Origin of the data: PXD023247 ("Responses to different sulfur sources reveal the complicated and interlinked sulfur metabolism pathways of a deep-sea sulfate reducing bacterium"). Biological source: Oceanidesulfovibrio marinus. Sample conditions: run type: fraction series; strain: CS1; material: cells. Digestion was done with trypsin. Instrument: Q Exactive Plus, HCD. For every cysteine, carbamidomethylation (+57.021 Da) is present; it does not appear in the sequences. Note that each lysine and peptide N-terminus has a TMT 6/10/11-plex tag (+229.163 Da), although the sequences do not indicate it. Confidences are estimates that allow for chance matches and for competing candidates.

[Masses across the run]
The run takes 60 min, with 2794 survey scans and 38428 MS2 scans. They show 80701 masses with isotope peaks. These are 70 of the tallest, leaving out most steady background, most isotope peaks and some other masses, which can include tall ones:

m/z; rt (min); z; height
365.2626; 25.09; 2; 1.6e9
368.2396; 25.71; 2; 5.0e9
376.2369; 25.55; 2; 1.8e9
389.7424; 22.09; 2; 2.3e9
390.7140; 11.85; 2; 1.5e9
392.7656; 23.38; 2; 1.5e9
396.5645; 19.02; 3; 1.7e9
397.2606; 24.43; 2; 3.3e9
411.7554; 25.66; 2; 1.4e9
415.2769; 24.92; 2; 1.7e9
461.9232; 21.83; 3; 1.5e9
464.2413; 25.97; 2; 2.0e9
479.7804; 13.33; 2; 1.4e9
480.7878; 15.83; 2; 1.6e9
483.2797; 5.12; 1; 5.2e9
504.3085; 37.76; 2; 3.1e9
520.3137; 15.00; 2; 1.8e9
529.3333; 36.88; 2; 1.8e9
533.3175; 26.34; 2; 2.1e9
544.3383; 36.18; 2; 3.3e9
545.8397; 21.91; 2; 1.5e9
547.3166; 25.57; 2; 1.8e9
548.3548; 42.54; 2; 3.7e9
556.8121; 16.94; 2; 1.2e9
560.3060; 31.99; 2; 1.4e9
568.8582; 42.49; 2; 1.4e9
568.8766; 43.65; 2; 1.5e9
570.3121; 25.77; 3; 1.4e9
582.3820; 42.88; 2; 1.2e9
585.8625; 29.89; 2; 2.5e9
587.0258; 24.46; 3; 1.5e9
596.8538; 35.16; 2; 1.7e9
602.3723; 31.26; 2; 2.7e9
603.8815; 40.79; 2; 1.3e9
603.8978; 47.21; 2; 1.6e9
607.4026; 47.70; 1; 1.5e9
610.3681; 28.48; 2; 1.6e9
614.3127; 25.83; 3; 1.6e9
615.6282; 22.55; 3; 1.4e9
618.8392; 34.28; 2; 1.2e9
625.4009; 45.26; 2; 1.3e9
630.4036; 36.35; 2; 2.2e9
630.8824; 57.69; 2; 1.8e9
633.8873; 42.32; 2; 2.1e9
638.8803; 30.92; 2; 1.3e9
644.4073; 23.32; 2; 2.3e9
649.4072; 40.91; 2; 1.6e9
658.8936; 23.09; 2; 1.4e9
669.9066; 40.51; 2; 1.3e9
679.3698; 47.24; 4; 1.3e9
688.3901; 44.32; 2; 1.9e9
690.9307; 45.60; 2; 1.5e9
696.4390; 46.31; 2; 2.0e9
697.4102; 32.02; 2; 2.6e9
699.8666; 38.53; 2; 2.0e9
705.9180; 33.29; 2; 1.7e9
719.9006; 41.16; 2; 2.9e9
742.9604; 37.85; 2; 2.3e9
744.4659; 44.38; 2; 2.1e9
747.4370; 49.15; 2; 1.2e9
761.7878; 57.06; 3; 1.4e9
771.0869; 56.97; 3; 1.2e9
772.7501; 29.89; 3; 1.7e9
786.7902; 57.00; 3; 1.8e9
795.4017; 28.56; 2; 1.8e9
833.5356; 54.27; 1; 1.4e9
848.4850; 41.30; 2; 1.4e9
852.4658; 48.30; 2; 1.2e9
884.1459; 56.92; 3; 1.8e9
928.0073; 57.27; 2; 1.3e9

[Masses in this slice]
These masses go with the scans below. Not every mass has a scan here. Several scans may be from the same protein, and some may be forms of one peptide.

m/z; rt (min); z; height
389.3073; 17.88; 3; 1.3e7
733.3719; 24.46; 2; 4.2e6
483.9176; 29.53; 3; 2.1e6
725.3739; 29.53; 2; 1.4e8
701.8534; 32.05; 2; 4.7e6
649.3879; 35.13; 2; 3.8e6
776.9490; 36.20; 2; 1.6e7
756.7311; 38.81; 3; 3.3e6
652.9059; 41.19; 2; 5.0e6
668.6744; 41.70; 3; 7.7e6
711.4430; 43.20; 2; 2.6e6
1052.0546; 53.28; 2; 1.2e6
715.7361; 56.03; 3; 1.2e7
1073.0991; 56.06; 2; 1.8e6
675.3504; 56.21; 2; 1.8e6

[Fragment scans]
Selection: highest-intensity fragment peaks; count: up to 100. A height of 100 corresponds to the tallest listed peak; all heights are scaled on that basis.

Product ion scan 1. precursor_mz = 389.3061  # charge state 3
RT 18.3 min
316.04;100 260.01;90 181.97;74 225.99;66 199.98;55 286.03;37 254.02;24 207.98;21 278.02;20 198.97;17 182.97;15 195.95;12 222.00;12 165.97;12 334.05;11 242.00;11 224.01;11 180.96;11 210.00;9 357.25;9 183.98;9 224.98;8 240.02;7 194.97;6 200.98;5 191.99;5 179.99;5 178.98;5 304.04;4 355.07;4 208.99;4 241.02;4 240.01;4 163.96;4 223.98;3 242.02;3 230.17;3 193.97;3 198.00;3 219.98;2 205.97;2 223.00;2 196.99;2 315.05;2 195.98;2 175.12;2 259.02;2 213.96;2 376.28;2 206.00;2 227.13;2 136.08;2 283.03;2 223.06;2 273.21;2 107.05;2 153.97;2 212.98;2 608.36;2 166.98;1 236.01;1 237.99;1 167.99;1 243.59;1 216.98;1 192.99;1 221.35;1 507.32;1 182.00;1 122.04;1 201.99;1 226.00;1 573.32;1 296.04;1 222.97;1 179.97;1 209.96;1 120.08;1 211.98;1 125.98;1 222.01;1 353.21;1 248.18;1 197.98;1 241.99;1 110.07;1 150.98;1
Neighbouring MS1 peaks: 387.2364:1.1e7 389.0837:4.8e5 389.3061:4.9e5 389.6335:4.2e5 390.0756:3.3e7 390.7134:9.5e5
Peak identities: none
Match: unassigned

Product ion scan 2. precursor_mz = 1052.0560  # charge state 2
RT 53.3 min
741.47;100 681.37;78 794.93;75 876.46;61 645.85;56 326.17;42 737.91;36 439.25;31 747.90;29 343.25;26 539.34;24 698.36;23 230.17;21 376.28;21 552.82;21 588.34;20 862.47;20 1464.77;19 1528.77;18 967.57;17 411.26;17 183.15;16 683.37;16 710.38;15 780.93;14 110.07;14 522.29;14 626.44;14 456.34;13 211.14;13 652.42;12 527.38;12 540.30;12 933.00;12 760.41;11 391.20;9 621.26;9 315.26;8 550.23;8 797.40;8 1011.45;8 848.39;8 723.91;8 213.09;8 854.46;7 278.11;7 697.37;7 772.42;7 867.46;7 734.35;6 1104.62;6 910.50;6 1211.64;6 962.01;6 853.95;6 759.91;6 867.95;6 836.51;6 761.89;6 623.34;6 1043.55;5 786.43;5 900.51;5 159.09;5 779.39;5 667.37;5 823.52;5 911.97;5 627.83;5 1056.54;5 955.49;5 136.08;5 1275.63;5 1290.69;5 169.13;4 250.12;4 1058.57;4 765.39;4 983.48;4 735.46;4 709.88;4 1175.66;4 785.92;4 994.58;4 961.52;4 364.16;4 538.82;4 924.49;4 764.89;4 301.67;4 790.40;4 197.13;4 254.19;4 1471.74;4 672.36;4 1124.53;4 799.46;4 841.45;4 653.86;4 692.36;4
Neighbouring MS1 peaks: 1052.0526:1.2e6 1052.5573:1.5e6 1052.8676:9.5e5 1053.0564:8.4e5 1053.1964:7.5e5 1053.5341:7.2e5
Peak identities: b1 +I at 343.25, b2 +I at 456.34, b3 +A at 527.38, b4 +V at 626.44, b5 +D at 741.47, b7 +PE at 967.57, b8 +H at 1104.62, b8++ at 552.82, b9 +A at 1175.66, b9++ at 588.34, b10 +D at 1290.69, b10++ at 645.85, b11++ +A at 681.37, b12++ +L at 737.91, b13++ +N at 794.93, b14++ +Y at 876.46, b15++ +I at 933.00, b16++ +G at 961.52, b11-H2O++ at 672.36, b13-H2O++ at 785.92, b14-H2O++ at 867.46, b14-NH3++ at 867.95, b15-NH3++ at 924.49, a1 at 315.26, int. DP at 213.09, int. NY-CO at 250.12, int. NY at 278.11, int. PEH at 364.16, int. LNY at 391.20, int. PEHAD at 550.23, int. PEHADA at 621.26, imm(H) at 110.07, imm(Y) at 136.08, whole tag at 230.17, b13-H2O++ isotope at 786.43, b16++ isotope at 962.01
Match: IIAVDPEHADALNYIGY
Match confidence: confident, 99%

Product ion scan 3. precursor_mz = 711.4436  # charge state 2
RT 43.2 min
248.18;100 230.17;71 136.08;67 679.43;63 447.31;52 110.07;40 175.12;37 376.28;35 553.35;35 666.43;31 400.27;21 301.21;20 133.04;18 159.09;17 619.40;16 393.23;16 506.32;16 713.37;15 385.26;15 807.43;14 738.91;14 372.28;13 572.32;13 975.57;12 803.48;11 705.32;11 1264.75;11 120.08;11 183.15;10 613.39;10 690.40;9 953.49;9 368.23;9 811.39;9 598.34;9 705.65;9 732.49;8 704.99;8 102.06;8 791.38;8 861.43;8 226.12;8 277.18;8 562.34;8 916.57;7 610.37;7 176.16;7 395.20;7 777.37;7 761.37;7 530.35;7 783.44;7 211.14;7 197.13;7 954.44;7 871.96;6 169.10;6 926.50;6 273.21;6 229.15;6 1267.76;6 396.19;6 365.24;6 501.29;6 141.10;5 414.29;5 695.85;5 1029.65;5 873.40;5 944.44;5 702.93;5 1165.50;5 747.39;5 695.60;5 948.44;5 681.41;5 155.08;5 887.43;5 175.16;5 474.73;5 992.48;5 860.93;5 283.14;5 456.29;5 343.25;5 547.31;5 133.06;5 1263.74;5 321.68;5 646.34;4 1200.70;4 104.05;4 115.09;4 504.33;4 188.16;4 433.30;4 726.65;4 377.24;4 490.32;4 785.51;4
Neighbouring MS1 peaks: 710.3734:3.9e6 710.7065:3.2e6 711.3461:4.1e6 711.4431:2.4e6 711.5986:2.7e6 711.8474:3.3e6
Peak identities: y1 +K at 376.28, y2 +A at 447.31, y3 +D at 562.34, y4 +Q at 690.40, y5 +L at 803.48, y6 +L at 916.57, y7 +L at 1029.65, b1 +Y at 393.23, b2 +L at 506.32, b3 +L at 619.40, b4 +L at 732.49, b6 +QD at 975.57, a1 at 365.24, precursor-NH3++ at 702.93, imm(Y) at 136.08, whole tag at 230.17
Match: YLLLQDAK
Match confidence: confident, 99%

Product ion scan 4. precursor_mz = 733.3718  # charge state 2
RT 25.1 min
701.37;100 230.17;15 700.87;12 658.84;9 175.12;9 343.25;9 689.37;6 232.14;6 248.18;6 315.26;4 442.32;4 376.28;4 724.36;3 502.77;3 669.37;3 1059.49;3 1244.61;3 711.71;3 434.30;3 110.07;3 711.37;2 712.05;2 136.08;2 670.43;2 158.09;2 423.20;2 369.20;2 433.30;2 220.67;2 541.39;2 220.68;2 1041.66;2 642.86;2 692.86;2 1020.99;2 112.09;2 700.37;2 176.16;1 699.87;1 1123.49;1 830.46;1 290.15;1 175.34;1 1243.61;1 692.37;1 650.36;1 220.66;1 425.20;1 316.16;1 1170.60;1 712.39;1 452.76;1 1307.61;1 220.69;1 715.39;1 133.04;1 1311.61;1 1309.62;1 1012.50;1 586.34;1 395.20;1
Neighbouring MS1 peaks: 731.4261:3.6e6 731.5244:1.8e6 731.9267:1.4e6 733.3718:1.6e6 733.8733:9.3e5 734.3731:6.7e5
Peak identities: y1 +R at 175.12, y2 +G at 232.14, y9 at 1123.49, b1 +I at 343.25, b2 +V at 442.32, b3 +V at 541.39, b4 +E at 670.43, b5 +C at 830.46, y1-NH3 at 158.09, y9-CH4SO at 1059.49, b8-CH4SO at 1170.60, a1 at 315.26, precursor-CH4SO++ at 701.37, precursor-H2O++ at 724.36, imm(R-NH3) at 112.09, imm(C(cam)) at 133.04, whole tag at 230.17
Match: IVVECM(ox)QEGR
Match confidence: confident, 99%

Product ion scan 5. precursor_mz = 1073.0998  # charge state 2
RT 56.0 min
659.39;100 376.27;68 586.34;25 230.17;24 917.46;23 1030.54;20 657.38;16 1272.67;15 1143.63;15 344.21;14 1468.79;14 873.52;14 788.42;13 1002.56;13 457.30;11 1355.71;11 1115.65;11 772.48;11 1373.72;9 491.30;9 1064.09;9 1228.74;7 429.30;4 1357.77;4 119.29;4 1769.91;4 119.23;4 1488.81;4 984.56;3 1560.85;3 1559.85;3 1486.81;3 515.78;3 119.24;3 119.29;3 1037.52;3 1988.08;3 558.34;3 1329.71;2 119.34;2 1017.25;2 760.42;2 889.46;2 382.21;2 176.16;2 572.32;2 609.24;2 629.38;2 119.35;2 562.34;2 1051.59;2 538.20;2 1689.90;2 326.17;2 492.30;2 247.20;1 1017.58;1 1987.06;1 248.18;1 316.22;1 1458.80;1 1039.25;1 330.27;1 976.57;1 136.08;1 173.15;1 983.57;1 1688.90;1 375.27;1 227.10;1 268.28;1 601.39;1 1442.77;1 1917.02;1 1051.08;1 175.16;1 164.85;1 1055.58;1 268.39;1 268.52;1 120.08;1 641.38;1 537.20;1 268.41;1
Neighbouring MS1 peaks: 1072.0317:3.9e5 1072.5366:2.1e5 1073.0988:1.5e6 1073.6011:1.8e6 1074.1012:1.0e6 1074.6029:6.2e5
Peak identities: y1 +K at 376.27, y2 +D at 491.30, y3 +A at 562.34, y4 +P at 659.39, y5 +I at 772.48, y6 +T at 873.52, y7 +E at 1002.56, y8 +L at 1115.65, y9 +L at 1228.74, y10 +E at 1357.77, y11 +M at 1488.81, y12 +A at 1559.85, y13 +E at 1688.90, b1 +N at 344.21, b2 +L at 457.30, b3 +E at 586.34, b4 +A at 657.38, b5 +M at 788.42, b6 +E at 917.46, b7 +L at 1030.54, b8 +L at 1143.63, b9 +E at 1272.67, b10 +T at 1373.72, b11 +I at 1486.81, b14 +PAD at 1769.91, y4-H2O at 641.38, y7-H2O at 984.56, b10-H2O at 1355.71, b11-H2O at 1468.79, a1 at 316.22, a2 at 429.30, a3 at 558.34, a4 at 629.38, a5 at 760.42, a6 at 889.46, a11 at 1458.80, precursor-H2O++ at 1064.09, whole tag at 230.17, y12 isotope at 1560.85, y13 isotope at 1689.90
Match: NLEAMELLETIPADK
Match confidence: confident, 99%

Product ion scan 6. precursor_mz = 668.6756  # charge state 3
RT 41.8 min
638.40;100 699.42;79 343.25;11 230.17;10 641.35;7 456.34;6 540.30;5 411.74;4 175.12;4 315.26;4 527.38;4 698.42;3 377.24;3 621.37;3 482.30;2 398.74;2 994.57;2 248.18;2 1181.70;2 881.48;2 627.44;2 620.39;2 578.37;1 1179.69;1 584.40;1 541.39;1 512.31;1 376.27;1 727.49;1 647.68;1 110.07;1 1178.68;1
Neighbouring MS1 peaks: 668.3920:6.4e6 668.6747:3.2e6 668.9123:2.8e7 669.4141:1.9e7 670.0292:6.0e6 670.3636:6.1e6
Peak identities: y1 +R at 175.12, b1 +L at 343.25, a1 at 315.26, imm(H) at 110.07, whole tag at 230.17
Match: LSESVENLEHFAM(ox)PR
Match confidence: possible, 60%
Apparently also in the isolation window: LLAGDPPLVGR (2+), giving b2 at 456.34, b3 at 527.38, b4 at 584.40, y6 at 638.40, b5 at 699.42, y9 at 881.48, y10 at 994.57

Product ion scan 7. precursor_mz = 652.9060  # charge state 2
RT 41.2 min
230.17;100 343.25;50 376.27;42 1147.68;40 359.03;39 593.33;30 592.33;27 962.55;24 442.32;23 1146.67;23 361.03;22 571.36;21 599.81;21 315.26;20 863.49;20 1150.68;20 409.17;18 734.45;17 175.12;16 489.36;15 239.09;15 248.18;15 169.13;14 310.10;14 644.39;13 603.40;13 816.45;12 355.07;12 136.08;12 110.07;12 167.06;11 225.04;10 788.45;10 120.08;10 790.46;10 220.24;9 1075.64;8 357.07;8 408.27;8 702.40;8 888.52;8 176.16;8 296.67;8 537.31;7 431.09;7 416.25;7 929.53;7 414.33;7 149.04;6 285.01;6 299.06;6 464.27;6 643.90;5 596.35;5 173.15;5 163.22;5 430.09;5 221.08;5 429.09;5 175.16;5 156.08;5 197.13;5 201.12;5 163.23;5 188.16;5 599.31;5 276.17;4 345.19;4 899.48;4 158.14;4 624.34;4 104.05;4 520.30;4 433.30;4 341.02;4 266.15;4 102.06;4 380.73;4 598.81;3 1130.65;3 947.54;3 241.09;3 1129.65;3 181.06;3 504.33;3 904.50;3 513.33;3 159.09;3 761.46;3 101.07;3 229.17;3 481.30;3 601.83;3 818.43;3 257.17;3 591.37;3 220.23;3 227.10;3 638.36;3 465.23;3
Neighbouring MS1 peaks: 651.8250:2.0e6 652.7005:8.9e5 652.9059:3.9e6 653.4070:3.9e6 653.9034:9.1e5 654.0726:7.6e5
Peak identities: y1 +K at 376.27, y2 +L at 489.36, y3 +N at 603.40, y4 +M at 734.45, y5 +E at 863.49, y6 +V at 962.55, b1 +L at 343.25, b2 +V at 442.32, b3 +E at 571.36, b4 +M at 702.40, b5 +N at 816.45, b6 +L at 929.53, a1 at 315.26, a2 at 414.33, a5 at 788.45, precursor-H2O++ at 643.90, precursor-NH3++ at 644.39, imm(E) at 102.06, imm(M) at 104.05, whole tag at 230.17
Match: LVEMNLK
Match confidence: confident, 99%

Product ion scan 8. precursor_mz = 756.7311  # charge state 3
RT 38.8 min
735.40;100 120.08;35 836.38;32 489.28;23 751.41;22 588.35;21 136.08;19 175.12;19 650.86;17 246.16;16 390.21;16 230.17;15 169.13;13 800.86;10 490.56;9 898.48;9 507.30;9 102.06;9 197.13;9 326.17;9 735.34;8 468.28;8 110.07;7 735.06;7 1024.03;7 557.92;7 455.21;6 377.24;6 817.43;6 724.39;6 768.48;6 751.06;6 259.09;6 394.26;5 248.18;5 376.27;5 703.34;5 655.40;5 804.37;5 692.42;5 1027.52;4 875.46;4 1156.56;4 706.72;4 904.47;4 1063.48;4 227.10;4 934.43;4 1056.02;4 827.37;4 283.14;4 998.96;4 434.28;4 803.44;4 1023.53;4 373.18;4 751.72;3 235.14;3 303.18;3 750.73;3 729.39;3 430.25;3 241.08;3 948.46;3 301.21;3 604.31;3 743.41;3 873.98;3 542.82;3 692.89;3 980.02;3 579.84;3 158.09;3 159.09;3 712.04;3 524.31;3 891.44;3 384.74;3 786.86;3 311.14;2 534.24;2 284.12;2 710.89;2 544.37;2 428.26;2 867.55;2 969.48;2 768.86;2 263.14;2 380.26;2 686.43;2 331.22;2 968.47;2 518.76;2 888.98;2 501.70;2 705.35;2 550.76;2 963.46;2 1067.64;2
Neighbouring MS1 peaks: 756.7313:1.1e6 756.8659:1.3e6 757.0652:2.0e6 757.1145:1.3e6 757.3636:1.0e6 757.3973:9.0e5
Peak identities: y1 +R at 175.12, y2 +A at 246.16, y7 at 968.47, b1 +A at 301.21, b2 +E at 430.25, b3++ +K at 394.26, b5++ +PE at 507.30, b6++ +A at 542.82, b8++ +TD at 650.86, b9++ +F at 724.39, b10++ +W at 817.43, b11++ +L at 873.98, y1-NH3 at 158.09, y6-NH3 at 804.37, y7-CH4SO at 904.47, precursor-CH4SO+++ at 735.40, precursor-H2O+++ at 750.73, int. KPEA at 655.40, imm(E) at 102.06, imm(F) at 120.08, imm(W) at 159.09, whole tag at 230.17, precursor-H2O+++ isotope at 751.06
Match: AEKPEATDFWLM(ox)EAR
Match confidence: confident, 99%

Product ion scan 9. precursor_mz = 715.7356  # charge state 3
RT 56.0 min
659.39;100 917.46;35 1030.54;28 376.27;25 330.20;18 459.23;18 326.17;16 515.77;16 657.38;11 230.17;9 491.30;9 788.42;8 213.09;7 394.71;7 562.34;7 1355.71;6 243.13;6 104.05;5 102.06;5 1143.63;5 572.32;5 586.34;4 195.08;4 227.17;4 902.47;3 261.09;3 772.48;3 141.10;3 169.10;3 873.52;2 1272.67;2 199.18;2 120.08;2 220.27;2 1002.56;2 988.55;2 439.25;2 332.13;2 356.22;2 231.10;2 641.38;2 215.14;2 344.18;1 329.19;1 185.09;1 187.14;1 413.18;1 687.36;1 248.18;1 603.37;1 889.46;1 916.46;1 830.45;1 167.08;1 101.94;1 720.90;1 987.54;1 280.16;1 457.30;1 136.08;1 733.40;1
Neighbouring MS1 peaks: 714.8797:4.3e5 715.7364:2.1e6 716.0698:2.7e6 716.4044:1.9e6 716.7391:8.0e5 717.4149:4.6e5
Same neutral mass as scan 5, in a different charge state and at about the same time. The peaks in common include scan 5's b9, y1, y2, y3, y4, y5, y6 and y7.
Peak identities: y1 +K at 376.27, y2 +D at 491.30, y3 +A at 562.34, y4 +P at 659.39, y4++ at 330.20, y5 +I at 772.48, y6 +T at 873.52, y7 +E at 1002.56, b2 +NL at 457.30, b3 +E at 586.34, b4 +A at 657.38, b5 +M at 788.42, b6 +E at 917.46, b7 +L at 1030.54, b8 +L at 1143.63, b9 +E at 1272.67, y4-H2O at 641.38, b10-H2O at 1355.71, a6 at 889.46, int. PA-CO at 141.10, int. PA at 169.10, int. TI-CO at 187.14, int. LL-CO at 199.18, int. ET-H2O at 213.09, int. TI at 215.14, int. LL at 227.17, int. ET at 231.10, int. LE at 243.13, int. ME at 261.09, int. LET-H2O at 326.17, int. EAM at 332.13, int. LET at 344.18, int. ELL at 356.22, imm(E) at 102.06, imm(M) at 104.05, whole tag at 230.17
Match: NLEAMELLETIPADK
Match confidence: confident, 99%

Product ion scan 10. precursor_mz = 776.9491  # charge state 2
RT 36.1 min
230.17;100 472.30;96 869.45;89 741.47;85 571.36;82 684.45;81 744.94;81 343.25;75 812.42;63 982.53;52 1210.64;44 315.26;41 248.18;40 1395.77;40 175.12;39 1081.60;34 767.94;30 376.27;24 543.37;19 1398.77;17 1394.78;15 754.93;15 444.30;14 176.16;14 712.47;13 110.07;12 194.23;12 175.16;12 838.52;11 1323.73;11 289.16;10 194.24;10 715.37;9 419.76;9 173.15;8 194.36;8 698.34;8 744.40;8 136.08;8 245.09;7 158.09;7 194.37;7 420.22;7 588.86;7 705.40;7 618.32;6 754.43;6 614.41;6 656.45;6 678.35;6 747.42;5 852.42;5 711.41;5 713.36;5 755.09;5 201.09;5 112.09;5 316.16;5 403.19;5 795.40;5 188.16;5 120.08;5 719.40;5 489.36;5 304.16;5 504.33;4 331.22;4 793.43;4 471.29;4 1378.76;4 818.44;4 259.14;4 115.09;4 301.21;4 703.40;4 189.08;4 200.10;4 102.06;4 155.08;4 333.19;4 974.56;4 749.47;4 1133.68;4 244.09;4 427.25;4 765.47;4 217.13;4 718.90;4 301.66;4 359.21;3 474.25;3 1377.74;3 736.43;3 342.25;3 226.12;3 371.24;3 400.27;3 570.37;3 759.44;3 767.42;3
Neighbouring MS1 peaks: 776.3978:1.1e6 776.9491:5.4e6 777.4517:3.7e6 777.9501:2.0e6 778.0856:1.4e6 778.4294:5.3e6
Peak identities: y1 +R at 175.12, y3 +GT at 333.19, y4 +S at 420.22, y6 +PT at 618.32, y7 +P at 715.37, y8 +P at 812.42, y9 +G at 869.45, y10 +L at 982.53, y11 +V at 1081.60, y12 +E at 1210.64, b1 +I at 343.25, b2 +E at 472.30, b3 +V at 571.36, b4 +L at 684.45, b5 +G at 741.47, b6 +P at 838.52, b9 +PPT at 1133.68, y1-NH3 at 158.09, y2-NH3 at 259.14, y3-NH3 at 316.16, y4-NH3 at 403.19, y7-NH3 at 698.34, y8-NH3 at 795.40, y9-NH3 at 852.42, a1 at 315.26, a2 at 444.30, a3 at 543.37, a4 at 656.45, precursor-H2O++ at 767.94, int. GP at 155.08, imm(E) at 102.06, imm(R-NH3) at 112.09, whole tag at 230.17
Match: IEVLGPPPTSGTR
Match confidence: confident, 99%

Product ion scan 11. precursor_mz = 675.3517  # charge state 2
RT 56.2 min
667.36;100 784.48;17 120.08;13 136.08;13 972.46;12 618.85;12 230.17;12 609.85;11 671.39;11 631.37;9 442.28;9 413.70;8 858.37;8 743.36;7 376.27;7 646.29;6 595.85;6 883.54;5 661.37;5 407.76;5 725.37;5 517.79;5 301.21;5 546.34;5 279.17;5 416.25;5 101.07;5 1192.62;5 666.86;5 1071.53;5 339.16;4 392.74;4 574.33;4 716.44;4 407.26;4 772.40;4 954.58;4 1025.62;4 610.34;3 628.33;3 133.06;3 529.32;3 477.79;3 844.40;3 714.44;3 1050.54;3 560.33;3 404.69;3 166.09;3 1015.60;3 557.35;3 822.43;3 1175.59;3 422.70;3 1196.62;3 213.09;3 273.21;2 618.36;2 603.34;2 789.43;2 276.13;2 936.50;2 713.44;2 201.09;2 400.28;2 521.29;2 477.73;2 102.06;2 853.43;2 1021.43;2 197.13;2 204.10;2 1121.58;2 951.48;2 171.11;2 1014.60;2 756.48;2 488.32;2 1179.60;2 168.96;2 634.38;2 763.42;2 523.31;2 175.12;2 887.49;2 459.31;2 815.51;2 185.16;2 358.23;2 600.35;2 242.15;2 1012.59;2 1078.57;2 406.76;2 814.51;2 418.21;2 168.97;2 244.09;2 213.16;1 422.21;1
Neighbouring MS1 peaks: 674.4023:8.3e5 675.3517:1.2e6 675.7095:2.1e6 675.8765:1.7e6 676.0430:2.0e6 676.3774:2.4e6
Peak identities: y1 +F at 166.09, y2 +L at 279.17, b1 +W at 416.25, b3 +PD at 628.33, b4 +D at 743.36, b5 +T at 844.40, b6 +Q at 972.46, b7 +V at 1071.53, imm(Q) at 101.07, imm(F) at 120.08, whole tag at 230.17
Match: WPDDTQVLF
Match confidence: probable, 85%

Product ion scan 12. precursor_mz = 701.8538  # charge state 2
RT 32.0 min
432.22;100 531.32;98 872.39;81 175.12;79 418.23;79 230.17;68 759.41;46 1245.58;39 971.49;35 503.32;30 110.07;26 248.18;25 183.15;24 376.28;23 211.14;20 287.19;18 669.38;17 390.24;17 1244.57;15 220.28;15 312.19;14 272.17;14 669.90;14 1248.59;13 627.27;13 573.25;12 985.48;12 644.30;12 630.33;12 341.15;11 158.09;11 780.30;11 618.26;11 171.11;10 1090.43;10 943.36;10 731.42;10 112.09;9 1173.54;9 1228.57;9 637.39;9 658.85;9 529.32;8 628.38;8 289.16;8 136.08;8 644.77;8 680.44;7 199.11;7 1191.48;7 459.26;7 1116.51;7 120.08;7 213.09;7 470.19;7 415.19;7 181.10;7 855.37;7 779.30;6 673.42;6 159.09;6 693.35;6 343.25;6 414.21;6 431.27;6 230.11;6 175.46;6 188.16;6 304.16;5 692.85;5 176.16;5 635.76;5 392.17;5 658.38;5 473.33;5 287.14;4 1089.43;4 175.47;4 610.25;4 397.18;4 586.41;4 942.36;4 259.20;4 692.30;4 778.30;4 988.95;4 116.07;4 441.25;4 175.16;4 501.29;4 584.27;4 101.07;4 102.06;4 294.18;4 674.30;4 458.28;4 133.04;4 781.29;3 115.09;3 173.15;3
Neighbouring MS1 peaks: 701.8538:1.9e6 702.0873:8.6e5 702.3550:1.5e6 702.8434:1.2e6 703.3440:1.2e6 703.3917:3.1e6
Peak identities: y1 +R at 175.12, y2 +E at 304.16, y3 +Q at 432.22, y5 +PD at 644.30, y7 +PM at 872.39, y8 +I at 985.48, y9 +M at 1116.51, b1 +G at 287.19, b2 +M at 418.23, b3 +I at 531.32, b5 +PM at 759.41, b7 +PD at 971.49, y1-NH3 at 158.09, y2-NH3 at 287.14, y3-H2O at 414.21, y3-NH3 at 415.19, y5-NH3 at 627.27, y7-NH3 at 855.37, a1 at 259.20, a2 at 390.24, a3 at 503.32, a5 at 731.42, precursor-H2O++ at 692.85, precursor-NH3++ at 693.35, int. IP-CO at 183.15, int. IP at 211.14, int. PD at 213.09, int. PDQ at 341.15, int. PDQE at 470.19, imm(Q) at 101.07, imm(E) at 102.06, imm(R-NH3) at 112.09, whole tag at 230.17
Match: GMIPMPDQER
Match confidence: confident, 99%

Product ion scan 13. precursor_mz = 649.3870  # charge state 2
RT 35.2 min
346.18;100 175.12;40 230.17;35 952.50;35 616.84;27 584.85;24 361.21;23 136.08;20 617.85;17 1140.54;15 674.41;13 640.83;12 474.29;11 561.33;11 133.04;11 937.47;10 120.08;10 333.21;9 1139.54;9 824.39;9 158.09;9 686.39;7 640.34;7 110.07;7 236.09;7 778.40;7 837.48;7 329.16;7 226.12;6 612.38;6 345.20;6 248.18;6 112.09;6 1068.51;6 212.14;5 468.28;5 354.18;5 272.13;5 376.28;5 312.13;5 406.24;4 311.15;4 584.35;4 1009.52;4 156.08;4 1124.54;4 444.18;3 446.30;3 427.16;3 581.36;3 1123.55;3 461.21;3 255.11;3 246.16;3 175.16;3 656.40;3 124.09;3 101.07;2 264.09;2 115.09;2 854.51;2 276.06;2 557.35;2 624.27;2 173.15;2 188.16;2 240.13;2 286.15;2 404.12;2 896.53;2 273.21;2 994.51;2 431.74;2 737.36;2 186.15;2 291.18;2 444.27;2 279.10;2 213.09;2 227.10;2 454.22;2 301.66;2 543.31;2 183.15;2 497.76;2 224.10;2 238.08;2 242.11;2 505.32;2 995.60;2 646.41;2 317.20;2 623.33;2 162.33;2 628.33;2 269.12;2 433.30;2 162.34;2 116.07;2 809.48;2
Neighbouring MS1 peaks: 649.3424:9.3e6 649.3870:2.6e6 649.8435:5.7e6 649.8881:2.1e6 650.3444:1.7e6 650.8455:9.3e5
Peak identities: y1 +R at 175.12, y5 at 612.38, y7 +LE at 854.51, b1 +D at 345.20, b2 +V at 444.27, b3 +L at 557.35, b4 +E at 686.39, b6 +PI at 896.53, b7 +V at 995.60, y1-NH3 at 158.09, y2-NH3 at 286.15, y7-NH3 at 837.48, a1 at 317.20, imm(Q) at 101.07, imm(R-NH3) at 112.09, whole tag at 230.17
Match: DVLEPIVQR
Match confidence: probable, 90%

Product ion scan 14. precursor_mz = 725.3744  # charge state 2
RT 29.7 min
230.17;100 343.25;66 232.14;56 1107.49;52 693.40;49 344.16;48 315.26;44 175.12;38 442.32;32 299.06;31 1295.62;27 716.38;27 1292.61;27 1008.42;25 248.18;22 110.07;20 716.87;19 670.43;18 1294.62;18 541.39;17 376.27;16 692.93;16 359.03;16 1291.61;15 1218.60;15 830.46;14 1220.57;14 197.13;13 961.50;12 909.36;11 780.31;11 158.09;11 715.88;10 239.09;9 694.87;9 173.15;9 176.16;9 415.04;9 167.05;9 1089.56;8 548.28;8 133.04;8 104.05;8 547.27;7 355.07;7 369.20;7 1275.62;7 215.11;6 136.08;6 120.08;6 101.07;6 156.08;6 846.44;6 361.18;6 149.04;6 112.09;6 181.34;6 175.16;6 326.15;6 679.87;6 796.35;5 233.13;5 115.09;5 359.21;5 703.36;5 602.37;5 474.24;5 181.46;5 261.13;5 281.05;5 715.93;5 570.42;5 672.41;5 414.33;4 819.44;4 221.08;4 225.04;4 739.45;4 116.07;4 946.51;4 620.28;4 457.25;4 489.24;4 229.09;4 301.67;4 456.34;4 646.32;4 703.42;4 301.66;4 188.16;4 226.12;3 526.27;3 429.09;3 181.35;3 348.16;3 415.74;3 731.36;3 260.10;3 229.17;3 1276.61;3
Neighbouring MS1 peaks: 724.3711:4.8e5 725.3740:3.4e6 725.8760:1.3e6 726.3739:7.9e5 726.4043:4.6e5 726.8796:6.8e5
Compared with scan 4, this peptide measures about 15.99 Da lighter. Shared peaks include scan 4's b1, b2, b3, b4, b5, y1 and y2. Shifted by that mass: that scan's y9 to 1107.49.
Peak identities: y1 +R at 175.12, y2 +G at 232.14, y3 +E at 361.18, y4 +Q at 489.24, y5 +M at 620.28, y6 +C at 780.31, y7 +E at 909.36, y8 +V at 1008.42, y9 +V at 1107.49, b1 +I at 343.25, b2 +V at 442.32, b3 +V at 541.39, b4 +E at 670.43, b5 +C at 830.46, b6 +M at 961.50, b7 +Q at 1089.56, b8 +E at 1218.60, b9 +G at 1275.62, y1-NH3 at 158.09, y2-NH3 at 215.11, a1 at 315.26, a2 at 414.33, int. MQ at 260.10, imm(Q) at 101.07, imm(M) at 104.05, imm(R-NH3) at 112.09, imm(C(cam)) at 133.04, whole tag at 230.17
Match: IVVECMQEGR
Match confidence: confident, 99%

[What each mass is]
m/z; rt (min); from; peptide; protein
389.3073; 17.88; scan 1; unassigned; -
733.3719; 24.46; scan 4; IVVECM(ox)QEGR; HTH gntR-type domain-containing protein (A0A6P1ZIK3)
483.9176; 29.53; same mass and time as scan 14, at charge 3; IVVECMQEGR; HTH gntR-type domain-containing protein (A0A6P1ZIK3)
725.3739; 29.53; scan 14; IVVECMQEGR; HTH gntR-type domain-containing protein (A0A6P1ZIK3)
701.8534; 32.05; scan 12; GMIPMPDQER; Phosphate ABC transporter substrate-binding protein (A0A6P1ZLP6)
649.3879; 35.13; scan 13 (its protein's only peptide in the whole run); DVLEPIVQR; Transglutaminase-like domain-containing protein (A0A6P1ZGF3) (rests on one peptide)
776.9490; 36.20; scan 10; IEVLGPPPTSGTR; Phosphate ABC transporter substrate-binding protein (A0A6P1ZLP6)
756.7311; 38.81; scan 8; AEKPEATDFWLM(ox)EAR; Tetratricopeptide repeat protein (A0ABX6NCG9)
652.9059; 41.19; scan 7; LVEMNLK; Tetratricopeptide repeat protein (A0ABX6NCG9)
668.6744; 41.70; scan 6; LSESVENLEHFAM(ox)PR (uncertain); HTH gntR-type domain-containing protein (A0A6P1ZIK3), if the peptide is right
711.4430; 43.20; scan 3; YLLLQDAK; Tetratricopeptide repeat protein (A0ABX6NCG9)
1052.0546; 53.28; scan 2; IIAVDPEHADALNYIGY; Tetratricopeptide repeat protein (A0ABX6NCG9)
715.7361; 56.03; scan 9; NLEAMELLETIPADK; Tetratricopeptide repeat protein (A0ABX6NCG9)
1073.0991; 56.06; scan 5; NLEAMELLETIPADK; Tetratricopeptide repeat protein (A0ABX6NCG9)
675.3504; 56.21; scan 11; WPDDTQVLF; Tetratricopeptide repeat protein (A0ABX6NCG9)

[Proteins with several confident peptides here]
- Scans 2, 3, 5, 7, 8, 9 and 11: 6 peptides of Tetratricopeptide repeat protein (E8L03_04855, A0ABX6NCG9). These scans cover residues 55-62, 168-182, 259-265, 380-394, 416-424 and 446-462 of its 569 residues.
- Scans 10 and 12: 2 peptides of Phosphate ABC transporter substrate-binding protein (DQK91_08895, A0A6P1ZLP6). These scans cover residues 170-182 and 321-330 of its 349 residues.